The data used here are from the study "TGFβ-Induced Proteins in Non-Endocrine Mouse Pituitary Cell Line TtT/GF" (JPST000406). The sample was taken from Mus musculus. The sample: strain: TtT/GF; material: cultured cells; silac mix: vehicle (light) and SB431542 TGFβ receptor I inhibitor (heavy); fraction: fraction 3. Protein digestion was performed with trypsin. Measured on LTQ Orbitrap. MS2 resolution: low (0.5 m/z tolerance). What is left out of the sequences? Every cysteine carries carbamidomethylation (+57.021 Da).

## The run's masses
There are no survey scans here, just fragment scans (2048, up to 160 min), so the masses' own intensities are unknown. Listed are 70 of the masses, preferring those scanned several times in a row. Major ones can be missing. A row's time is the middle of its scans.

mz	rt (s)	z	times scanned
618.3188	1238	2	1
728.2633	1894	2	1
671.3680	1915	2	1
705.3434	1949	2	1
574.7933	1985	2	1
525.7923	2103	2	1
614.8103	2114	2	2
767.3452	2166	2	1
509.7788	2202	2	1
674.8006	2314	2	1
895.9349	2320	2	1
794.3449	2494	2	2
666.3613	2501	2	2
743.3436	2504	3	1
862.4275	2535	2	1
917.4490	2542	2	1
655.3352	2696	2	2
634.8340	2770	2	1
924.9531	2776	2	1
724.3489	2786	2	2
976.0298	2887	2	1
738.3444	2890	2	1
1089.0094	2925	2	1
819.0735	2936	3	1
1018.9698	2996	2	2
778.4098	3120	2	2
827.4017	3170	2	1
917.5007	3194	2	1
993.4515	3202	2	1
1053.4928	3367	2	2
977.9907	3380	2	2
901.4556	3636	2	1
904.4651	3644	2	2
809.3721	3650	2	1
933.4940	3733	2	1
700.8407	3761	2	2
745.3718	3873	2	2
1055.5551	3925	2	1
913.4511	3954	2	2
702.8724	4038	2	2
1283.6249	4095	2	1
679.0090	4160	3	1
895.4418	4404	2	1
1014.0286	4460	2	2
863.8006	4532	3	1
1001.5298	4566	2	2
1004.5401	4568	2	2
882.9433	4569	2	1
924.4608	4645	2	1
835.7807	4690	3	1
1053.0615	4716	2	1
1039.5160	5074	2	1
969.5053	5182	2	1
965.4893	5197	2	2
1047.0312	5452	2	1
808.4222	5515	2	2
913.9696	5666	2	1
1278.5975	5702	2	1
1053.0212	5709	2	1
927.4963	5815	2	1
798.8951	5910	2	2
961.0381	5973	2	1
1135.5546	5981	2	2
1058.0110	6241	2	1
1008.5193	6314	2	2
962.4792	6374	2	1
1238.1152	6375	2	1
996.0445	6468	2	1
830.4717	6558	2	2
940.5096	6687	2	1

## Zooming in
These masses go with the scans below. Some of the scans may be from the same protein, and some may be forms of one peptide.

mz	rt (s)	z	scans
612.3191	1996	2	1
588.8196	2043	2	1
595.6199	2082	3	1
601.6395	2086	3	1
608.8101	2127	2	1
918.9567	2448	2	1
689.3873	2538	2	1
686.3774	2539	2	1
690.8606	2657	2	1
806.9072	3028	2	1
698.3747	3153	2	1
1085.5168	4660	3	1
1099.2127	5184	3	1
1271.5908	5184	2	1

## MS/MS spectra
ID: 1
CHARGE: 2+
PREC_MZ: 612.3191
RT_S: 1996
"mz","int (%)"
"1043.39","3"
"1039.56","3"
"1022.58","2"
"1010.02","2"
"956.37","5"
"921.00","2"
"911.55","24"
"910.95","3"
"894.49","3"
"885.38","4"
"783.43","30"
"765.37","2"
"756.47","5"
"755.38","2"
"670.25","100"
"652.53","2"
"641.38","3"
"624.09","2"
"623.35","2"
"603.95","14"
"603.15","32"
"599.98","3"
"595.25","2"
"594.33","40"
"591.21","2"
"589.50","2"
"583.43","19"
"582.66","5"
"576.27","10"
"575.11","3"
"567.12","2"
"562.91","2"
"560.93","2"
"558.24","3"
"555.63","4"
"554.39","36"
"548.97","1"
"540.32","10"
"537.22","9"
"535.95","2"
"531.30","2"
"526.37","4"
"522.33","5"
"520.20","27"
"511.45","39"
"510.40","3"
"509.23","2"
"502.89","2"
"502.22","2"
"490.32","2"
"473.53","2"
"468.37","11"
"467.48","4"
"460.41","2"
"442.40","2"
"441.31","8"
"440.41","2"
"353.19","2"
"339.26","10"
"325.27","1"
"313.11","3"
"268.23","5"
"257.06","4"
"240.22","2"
Fragment annotation: 268.23 [y2+], 339.26 [y3+], 468.37 [y4+], 583.43 [y5+], 670.25 [y6+], 783.43 [y7+], 911.55 [y8+], 1039.56 [y9+], 520.20 [y9++], 313.11 [b3+], 441.31 [b4+], 554.39 [b5+], 641.38 [b6+], 756.47 [b7+], 885.38 [b8+], 894.49 [y8-NH3+], 511.45 [y9-H2O++], 537.22 [b5-NH3+], 623.35 [b6-H2O+], 526.37 [a5+], 603.15 [p-H2O++], 442.40 [b4+ iso1]
Best hit: LAQQISDEASR(+6) (99%)

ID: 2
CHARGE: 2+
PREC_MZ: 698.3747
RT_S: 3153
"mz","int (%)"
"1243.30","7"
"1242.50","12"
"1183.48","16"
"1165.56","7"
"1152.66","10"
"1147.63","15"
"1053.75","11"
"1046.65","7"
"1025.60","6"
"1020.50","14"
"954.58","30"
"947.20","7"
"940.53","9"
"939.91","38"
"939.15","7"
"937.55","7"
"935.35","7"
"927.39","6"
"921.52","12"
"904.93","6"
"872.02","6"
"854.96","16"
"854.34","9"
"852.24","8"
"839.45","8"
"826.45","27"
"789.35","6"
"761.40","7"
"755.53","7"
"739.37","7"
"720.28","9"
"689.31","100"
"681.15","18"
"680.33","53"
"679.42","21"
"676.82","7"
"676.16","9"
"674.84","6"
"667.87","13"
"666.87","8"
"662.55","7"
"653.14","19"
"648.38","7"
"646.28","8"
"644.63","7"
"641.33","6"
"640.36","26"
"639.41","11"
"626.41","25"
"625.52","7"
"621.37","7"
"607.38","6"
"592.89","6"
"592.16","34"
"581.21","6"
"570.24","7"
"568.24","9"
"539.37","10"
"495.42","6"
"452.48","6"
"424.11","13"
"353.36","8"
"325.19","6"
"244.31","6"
Fragment annotation: 353.36 [y3+], 539.37 [y5+], 640.36 [y6+], 826.45 [y8+], 954.58 [y9+], 1053.75 [y10+], 1152.66 [y11+], 570.24 [b5+], 937.55 [y9-NH3+], 325.19 [b3-H2O+], 424.11 [b4-H2O+], 639.41 [b6-H2O+], 839.45 [b8-H2O+], 927.39 [b9-NH3+], 1025.60 [b10-H2O+], 689.31 [p-H2O++], 641.33 [y6+ iso1]
Best hit: ENVVQSVTSVAEK(+6) (99%)

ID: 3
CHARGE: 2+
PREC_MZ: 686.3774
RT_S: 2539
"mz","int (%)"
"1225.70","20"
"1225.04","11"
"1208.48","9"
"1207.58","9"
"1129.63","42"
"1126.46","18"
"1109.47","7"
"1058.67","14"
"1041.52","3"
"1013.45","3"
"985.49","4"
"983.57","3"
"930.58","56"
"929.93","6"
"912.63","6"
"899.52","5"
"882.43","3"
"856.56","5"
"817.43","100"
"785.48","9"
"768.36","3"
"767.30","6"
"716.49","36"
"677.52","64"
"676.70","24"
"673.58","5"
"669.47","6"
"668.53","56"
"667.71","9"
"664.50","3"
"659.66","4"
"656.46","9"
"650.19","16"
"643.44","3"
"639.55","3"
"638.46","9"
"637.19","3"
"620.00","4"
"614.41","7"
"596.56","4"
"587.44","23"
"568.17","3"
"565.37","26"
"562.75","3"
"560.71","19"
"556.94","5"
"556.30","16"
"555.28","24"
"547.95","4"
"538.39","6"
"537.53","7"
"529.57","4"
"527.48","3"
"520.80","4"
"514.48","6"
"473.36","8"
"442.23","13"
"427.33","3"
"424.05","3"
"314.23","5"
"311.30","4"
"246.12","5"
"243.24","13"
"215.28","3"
Fragment annotation: 246.12 [y2+], 473.36 [y4+], 587.44 [y5+], 716.49 [y6+], 817.43 [y7+], 930.58 [y8+], 1058.67 [y9+], 1129.63 [y10+], 565.37 [y10++], 243.24 [b2+], 314.23 [b3+], 442.23 [b4+], 555.28 [b5+], 656.46 [b6+], 785.48 [b7+], 899.52 [b8+], 1013.45 [b9+], 1225.70 [b11+], 912.63 [y8-H2O+], 638.46 [b6-H2O+], 882.43 [b8-NH3+], 215.28 [a2+], 527.48 [a5+], 677.52 [p-H2O++], 639.55 [b6-H2O+ iso1]
Best hit: LEAQLTENNIVK (99%)

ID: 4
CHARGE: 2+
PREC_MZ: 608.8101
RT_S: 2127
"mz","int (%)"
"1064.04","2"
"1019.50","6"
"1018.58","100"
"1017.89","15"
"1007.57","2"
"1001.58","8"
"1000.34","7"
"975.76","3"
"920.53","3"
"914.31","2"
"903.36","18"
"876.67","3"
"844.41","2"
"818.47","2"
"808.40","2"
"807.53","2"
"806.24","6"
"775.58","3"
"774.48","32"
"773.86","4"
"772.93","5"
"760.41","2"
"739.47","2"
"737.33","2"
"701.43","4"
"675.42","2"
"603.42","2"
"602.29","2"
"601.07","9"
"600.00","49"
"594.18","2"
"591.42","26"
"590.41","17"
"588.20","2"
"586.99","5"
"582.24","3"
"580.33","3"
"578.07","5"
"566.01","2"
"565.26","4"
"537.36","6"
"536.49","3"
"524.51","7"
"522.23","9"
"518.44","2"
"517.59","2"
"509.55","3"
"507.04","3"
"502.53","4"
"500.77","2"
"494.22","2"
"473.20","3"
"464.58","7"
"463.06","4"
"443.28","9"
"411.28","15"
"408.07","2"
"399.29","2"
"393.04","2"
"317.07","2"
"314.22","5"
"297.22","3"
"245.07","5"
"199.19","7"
Fragment annotation: 297.22 [y3+], 411.28 [y4+], 774.48 [y7+], 1018.58 [y9+], 199.19 [b2+], 314.22 [b3+], 443.28 [b4+], 920.53 [b8+], 1007.57 [b9+], 1001.58 [y9-NH3+], 675.42 [b6-H2O+], 903.36 [y8+ or b8-NH3+], 600.00 [p-H2O++], 775.58 [y7+ iso1], 1019.50 [y9+ iso1]
Best hit: VVDEYSLNSGK(+6) (99%)

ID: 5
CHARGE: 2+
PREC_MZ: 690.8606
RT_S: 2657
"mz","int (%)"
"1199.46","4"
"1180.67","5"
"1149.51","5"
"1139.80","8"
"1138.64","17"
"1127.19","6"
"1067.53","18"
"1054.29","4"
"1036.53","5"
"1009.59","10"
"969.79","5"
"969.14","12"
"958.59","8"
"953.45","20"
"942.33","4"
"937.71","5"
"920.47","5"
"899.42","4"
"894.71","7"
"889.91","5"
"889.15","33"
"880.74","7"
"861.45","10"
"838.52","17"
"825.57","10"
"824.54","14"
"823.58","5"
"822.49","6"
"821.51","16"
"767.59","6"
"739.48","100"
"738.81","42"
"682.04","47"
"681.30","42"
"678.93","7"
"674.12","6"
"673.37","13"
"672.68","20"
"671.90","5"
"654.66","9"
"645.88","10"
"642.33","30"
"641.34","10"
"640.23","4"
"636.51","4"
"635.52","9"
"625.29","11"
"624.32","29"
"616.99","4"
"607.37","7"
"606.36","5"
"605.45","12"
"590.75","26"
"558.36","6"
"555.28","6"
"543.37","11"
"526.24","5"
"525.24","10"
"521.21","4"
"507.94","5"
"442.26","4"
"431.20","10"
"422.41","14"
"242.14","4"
Fragment annotation: 642.33 [y5+], 838.52 [y7+], 953.45 [y8+], 1067.53 [y9+], 1180.67 [y10+], 590.75 [y10++], 641.34 [y11++], 543.37 [b5+], 899.42 [b8+], 821.51 [y7-NH3+], 525.24 [b5-H2O+], 624.32 [y5-H2O+ or b6-H2O+], 739.48 [y6+ or b7+], 682.04 [p-H2O++], 822.49 [y7-NH3+ iso1]
Best hit: VTLNDVPCEVTK(+6) (99%)

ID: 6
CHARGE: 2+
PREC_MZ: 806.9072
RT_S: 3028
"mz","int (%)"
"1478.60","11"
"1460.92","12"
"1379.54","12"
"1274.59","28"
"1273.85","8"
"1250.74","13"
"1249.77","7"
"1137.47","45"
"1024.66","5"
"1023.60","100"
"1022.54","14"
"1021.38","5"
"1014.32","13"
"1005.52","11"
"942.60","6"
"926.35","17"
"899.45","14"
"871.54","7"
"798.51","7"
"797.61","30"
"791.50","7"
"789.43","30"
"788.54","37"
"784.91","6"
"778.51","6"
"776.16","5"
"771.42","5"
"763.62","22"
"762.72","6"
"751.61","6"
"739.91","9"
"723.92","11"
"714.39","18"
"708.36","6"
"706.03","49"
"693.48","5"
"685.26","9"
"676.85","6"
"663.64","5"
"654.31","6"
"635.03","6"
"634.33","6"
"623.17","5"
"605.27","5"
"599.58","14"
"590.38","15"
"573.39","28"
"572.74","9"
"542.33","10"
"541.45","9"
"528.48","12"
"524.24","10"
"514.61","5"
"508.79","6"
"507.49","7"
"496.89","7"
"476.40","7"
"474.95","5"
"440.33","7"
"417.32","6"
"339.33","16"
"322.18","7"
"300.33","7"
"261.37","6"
Fragment annotation: 339.33 [y2+], 599.58 [y4+], 714.39 [y5+], 926.35 [y7+], 1023.60 [y8+], 1137.47 [y9+], 1250.74 [y10+], 1379.54 [y11+], 1478.60 [y12+], 739.91 [y12++], 476.40 [b4+], 590.38 [b5+], 899.45 [b8+], 1014.32 [b9+], 1274.59 [b11+], 322.18 [y2-NH3+], 1005.52 [y8-H2O+], 573.39 [b5-NH3+], 871.54 [a8+], 1024.66 [y8+ iso1]
Best hit: K(+6)VEINPPDDMEWK(+6) (99%)

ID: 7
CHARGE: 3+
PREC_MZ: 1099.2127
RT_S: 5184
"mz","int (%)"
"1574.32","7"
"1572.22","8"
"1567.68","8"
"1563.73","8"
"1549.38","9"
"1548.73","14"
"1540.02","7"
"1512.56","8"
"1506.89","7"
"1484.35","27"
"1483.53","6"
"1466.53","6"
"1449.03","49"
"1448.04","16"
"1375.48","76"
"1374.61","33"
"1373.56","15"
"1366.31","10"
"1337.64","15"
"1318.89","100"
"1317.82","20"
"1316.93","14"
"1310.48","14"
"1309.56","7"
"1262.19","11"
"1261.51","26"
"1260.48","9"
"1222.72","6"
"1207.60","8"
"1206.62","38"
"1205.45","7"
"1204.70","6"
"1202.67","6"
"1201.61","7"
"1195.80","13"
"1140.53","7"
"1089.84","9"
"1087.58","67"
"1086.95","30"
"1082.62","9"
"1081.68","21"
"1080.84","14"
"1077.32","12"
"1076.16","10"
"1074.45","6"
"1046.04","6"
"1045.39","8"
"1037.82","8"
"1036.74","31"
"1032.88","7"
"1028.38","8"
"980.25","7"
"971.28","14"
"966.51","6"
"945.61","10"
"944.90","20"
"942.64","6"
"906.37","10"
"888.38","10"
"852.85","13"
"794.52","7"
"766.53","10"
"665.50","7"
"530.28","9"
Fragment annotation: 665.50 [y7+], 794.52 [y8+], 1206.62 [y12+], 1337.64 [y13+], 1567.68 [y15+], 852.85 [y16++], 944.90 [y18++], 1076.16 [y20++], 1140.53 [y21++], 1204.70 [y22++], 1261.51 [y23++], 1318.89 [y24++], 1375.48 [y25++], 1449.03 [y26++], 1484.35 [y27++], 1548.73 [y28++], 980.25 [b17++], 1045.39 [b18++], 1572.22 [b29++], 1366.31 [y25-H2O++], 530.28 [b5-NH3+], 906.37 [b16-H2O++], 1036.74 [b18-H2O++], 1506.89 [b28-H2O++], 888.38 [b8+ or y17++], 1207.60 [y12+ iso1]
Best hit: QAEAFLNNQEYVLAHTEMPTTLEGAEAAIK(+6) (99%)

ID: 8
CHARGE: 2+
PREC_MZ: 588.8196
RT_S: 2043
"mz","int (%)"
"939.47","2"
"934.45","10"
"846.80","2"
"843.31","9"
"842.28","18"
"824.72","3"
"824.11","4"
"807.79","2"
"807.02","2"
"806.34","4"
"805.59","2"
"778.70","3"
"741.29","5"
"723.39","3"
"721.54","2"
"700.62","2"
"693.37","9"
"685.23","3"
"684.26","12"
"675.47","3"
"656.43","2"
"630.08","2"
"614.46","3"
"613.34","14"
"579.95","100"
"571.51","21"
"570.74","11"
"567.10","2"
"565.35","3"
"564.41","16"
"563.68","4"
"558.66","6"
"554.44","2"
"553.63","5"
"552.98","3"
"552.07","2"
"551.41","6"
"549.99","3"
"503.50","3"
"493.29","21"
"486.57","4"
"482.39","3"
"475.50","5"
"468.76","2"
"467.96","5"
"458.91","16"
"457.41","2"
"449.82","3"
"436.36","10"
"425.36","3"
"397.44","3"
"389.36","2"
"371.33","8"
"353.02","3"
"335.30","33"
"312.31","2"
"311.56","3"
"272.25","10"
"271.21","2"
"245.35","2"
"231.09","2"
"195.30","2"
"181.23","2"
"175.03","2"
Fragment annotation: 181.23 [y1+], 335.30 [y3+], 436.36 [y4+], 493.29 [y5+], 564.41 [y6+], 693.37 [y7+], 806.34 [y8+], 934.45 [y9+], 371.33 [b3+], 613.34 [b5+], 684.26 [b6+], 741.29 [b7+], 842.28 [b8+], 939.47 [b9+], 675.47 [y7-H2O+], 458.91 [y9-H2O++], 723.39 [b7-H2O+], 579.95 [p-H2O++], 565.35 [y6+ iso1], 614.46 [b5+ iso1], 685.23 [b6+ iso1], 843.31 [b8+ iso1]
Best hit: IEQIEAGTPGR(+6) (99%)

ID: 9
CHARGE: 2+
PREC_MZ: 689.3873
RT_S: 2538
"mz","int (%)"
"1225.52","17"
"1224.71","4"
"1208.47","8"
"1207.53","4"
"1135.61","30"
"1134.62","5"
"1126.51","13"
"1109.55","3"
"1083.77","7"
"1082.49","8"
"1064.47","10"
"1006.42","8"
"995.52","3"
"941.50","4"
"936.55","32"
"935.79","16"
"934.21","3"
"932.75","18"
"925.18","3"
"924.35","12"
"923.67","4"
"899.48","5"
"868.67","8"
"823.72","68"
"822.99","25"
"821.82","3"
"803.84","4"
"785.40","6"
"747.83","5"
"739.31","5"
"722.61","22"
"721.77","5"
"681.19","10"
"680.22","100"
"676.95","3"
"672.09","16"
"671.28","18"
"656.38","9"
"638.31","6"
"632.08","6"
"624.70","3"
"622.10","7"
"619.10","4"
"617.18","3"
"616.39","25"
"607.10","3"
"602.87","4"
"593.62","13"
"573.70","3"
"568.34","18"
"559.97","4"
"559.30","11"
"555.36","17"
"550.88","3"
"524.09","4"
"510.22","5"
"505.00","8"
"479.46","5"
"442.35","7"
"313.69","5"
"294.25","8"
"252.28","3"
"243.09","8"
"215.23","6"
Against scan 3, this peptide measures about 6.02 Da heavier. The peaks in common include scan 3's b2+, b4+, b5+, b6+, b7+, b8+ and b11+. Shifted by that mass: scan 3's y2+ to 252.28, y4+ to 479.46, y5+ to 593.62, y6+ to 722.61, y7+ to 823.72.
Fragment annotation: 252.28 [y2+], 479.46 [y4+], 593.62 [y5+], 722.61 [y6+], 823.72 [y7+], 936.55 [y8+], 1064.47 [y9+], 1135.61 [y10+], 568.34 [y10++], 243.09 [b2+], 442.35 [b4+], 555.36 [b5+], 656.38 [b6+], 785.40 [b7+], 899.48 [b8+], 1126.51 [b10+], 1225.52 [b11+], 559.30 [y10-H2O++], 638.31 [b6-H2O+], 995.52 [b9-H2O+], 1109.55 [b10-NH3+], 1207.53 [b11-H2O+], 1208.47 [b11-NH3+], 215.23 [a2+], 680.22 [p-H2O++]
Best hit: LEAQLTENNIVK(+6) (99%)

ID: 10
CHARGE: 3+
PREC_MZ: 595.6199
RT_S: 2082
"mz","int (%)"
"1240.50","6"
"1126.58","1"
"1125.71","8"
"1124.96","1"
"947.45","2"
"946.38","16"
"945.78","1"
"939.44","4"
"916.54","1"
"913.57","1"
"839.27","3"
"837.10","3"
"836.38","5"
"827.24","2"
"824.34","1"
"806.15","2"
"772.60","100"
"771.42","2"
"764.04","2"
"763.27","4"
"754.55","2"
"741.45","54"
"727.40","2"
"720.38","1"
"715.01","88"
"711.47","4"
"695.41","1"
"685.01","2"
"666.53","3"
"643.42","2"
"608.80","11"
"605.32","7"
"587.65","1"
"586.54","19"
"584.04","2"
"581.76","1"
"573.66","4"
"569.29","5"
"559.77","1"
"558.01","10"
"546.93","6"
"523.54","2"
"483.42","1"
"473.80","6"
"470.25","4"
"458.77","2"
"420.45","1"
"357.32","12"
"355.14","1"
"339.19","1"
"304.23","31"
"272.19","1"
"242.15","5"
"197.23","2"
Fragment annotation: 304.23 [y2+], 605.32 [y4+], 946.38 [y7+], 473.80 [y7++], 608.80 [y10++], 666.53 [y11++], 715.01 [y12++], 772.60 [y13++], 836.38 [y14++], 558.01 [y14+++], 242.15 [b2+], 357.32 [b3+], 569.29 [b5+], 711.47 [b7+], 741.45 [b13++], 806.15 [b14++], 947.45 [y7+ iso1]
Best hit: IKDPDAAKPEDWDER (99%)

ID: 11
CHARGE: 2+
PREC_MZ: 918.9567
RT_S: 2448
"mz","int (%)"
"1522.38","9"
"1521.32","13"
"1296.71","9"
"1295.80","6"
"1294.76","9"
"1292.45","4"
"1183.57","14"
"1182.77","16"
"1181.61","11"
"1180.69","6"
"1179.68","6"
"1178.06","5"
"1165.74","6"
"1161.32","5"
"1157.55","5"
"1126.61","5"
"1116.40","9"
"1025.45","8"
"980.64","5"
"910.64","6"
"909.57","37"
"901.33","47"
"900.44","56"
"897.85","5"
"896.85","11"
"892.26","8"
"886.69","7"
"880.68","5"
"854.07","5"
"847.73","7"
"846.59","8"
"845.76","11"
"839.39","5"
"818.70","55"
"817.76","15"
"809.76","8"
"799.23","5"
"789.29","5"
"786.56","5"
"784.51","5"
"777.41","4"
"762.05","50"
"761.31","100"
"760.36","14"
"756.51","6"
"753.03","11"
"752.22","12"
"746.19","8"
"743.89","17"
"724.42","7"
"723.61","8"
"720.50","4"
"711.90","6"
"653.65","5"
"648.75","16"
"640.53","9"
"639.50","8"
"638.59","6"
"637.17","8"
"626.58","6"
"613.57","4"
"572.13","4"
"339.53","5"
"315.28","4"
Fragment annotation: no ion series assigned
Best hit: unassigned

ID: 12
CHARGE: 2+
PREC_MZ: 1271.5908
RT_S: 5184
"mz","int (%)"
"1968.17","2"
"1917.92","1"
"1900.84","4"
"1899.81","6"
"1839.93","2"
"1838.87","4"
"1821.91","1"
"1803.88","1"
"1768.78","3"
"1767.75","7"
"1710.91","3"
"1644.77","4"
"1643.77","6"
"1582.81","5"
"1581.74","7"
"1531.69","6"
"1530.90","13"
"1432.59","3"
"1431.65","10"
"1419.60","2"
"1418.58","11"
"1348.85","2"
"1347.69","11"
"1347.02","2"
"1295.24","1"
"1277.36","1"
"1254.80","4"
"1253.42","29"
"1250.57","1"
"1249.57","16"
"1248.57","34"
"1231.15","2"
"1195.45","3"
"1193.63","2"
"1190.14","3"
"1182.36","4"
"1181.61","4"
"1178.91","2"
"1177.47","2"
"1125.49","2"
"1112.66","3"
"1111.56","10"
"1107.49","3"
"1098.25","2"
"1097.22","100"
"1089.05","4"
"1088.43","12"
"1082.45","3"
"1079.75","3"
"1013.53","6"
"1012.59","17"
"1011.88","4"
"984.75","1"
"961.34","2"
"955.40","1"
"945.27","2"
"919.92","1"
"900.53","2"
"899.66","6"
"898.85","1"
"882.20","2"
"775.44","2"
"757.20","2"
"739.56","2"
Fragment annotation: 739.56 [y6+], 1012.59 [y8+], 1111.56 [y9+], 1248.57 [y10+], 1347.69 [y11+], 1418.58 [y12+], 1581.74 [y13+], 1710.91 [y14+], 1767.75 [y15+], 1838.87 [y16+], 1097.22 [y19++], 1190.14 [y20++], 775.44 [b6+], 1195.45 [b10+], 1431.65 [b12+], 1643.77 [b14+], 1803.88 [b15+], 1917.92 [b16+], 1107.49 [b9-NH3+], 1177.47 [b10-H2O+], 1899.81 [b16-H2O+], 1088.43 [y19-H2O++ or y19-NH3++], 1013.53 [y8+ iso1], 1112.66 [y9+ iso1], 1249.57 [y10+ iso1], 1348.85 [y11+ iso1], 1419.60 [y12+ iso1], 1432.59 [b12+ iso1], 1582.81 [y13+ iso1], 1644.77 [b14+ iso1], 1768.78 [y15+ iso1], 1839.93 [y16+ iso1]
Best hit: YWPQEAGEYAVHVLCNSEDIR(+6) (99%)

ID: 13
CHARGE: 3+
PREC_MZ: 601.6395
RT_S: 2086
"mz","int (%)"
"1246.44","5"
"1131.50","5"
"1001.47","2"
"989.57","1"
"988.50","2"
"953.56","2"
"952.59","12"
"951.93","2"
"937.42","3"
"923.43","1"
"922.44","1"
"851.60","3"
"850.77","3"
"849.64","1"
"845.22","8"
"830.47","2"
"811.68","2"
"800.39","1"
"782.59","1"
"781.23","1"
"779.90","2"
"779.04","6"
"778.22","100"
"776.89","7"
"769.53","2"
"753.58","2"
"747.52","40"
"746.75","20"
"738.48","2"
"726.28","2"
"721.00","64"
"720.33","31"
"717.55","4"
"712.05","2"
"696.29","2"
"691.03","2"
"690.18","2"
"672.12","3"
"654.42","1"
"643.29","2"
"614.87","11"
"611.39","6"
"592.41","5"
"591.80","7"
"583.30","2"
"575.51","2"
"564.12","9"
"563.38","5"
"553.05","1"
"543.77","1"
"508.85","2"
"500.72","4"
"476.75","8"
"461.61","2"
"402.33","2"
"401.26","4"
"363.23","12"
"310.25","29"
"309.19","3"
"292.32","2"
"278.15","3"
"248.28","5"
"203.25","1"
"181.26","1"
Fragment annotation: 310.25 [y2+], 611.39 [y4+], 726.28 [y5+], 952.59 [y7+], 476.75 [y7++], 614.87 [y10++], 721.00 [y12++], 778.22 [y13++], 845.22 [y14++], 564.12 [y14+++], 248.28 [b2+], 363.23 [b3+], 575.51 [b5+], 717.55 [b7+], 747.52 [b13++], 769.53 [y13-H2O++], 953.56 [y7+ iso1]
Best hit: IK(+6)DPDAAK(+6)PEDWDER(+6) (99%)

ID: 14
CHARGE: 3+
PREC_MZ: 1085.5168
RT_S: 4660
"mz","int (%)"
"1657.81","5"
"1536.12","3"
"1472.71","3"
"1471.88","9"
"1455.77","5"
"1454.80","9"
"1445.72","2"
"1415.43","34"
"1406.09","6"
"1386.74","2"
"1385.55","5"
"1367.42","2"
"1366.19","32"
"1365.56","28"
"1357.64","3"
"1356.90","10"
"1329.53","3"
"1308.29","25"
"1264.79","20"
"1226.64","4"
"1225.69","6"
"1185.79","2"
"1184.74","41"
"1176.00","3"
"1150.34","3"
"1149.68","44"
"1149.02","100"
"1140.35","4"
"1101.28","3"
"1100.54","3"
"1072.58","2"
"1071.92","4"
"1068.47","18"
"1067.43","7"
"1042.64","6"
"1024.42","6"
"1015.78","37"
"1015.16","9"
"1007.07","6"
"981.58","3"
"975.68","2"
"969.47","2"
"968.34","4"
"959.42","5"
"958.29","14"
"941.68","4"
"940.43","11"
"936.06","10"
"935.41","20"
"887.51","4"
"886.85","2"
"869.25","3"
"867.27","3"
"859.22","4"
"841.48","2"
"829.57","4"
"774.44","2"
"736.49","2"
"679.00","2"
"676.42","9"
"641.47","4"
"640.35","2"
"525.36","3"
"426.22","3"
Fragment annotation: 676.42 [y6+], 1356.90 [y12+], 679.00 [y12++], 736.49 [y13++], 1657.81 [y14+], 829.57 [y14++], 935.41 [y16++], 1015.78 [y17++], 1100.54 [y19++], 1149.02 [y20++], 1184.74 [y21++], 1264.79 [y22++], 1308.29 [y23++], 1365.56 [y24++], 1415.43 [y25++], 426.22 [b5+], 525.36 [b6+], 640.35 [b7+], 887.51 [b9+], 958.29 [b10+], 1225.69 [b13+], 1385.55 [b14+], 1454.80 [y13-NH3+], 940.43 [b10-H2O+], 1471.88 [y13+ or y26++], 959.42 [b10+ iso1], 1226.64 [b13+ iso1], 1386.74 [b14+ iso1], 1455.77 [y13-NH3+ iso1]
Best hit: ALGALVDSCAPGLCPDWDSWDASK(+6)PVNNAR(+6) (99%)

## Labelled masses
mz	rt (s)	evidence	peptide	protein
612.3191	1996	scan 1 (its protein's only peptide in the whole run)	LAQQISDEASR(+6)	Usp9x (rests on one peptide)
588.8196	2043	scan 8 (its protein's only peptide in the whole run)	IEQIEAGTPGR(+6)	Txnrd1 (rests on one peptide)
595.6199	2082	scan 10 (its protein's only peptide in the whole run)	IKDPDAAKPEDWDER	Calr (rests on one peptide)
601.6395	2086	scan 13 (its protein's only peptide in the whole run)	IK(+6)DPDAAK(+6)PEDWDER(+6)	Calr (rests on one peptide)
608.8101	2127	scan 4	VVDEYSLNSGK(+6)	Hk1
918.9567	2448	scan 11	not assigned	-
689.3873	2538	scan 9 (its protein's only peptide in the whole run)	LEAQLTENNIVK(+6)	Pfdn6 (rests on one peptide)
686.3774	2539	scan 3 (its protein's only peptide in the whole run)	LEAQLTENNIVK	Pfdn6 (rests on one peptide)
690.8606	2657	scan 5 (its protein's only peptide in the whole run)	VTLNDVPCEVTK(+6)	Plxnb2 (rests on one peptide)
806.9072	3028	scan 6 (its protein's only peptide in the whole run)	K(+6)VEINPPDDMEWK(+6)	Sugt1 (rests on one peptide)
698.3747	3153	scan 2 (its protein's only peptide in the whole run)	ENVVQSVTSVAEK(+6)	Sncg (rests on one peptide)
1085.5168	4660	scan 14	ALGALVDSCAPGLCPDWDSWDASK(+6)PVNNAR(+6)	Flna
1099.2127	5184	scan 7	QAEAFLNNQEYVLAHTEMPTTLEGAEAAIK(+6)	Sptbn1
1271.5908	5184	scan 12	YWPQEAGEYAVHVLCNSEDIR(+6)	Flna

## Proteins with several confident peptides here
- Scans 12 and 14: 2 peptides of Filamin-A (Flna, Q8BTM8). These scans cover residues 197-226 and 635-655 of its 2647 residues.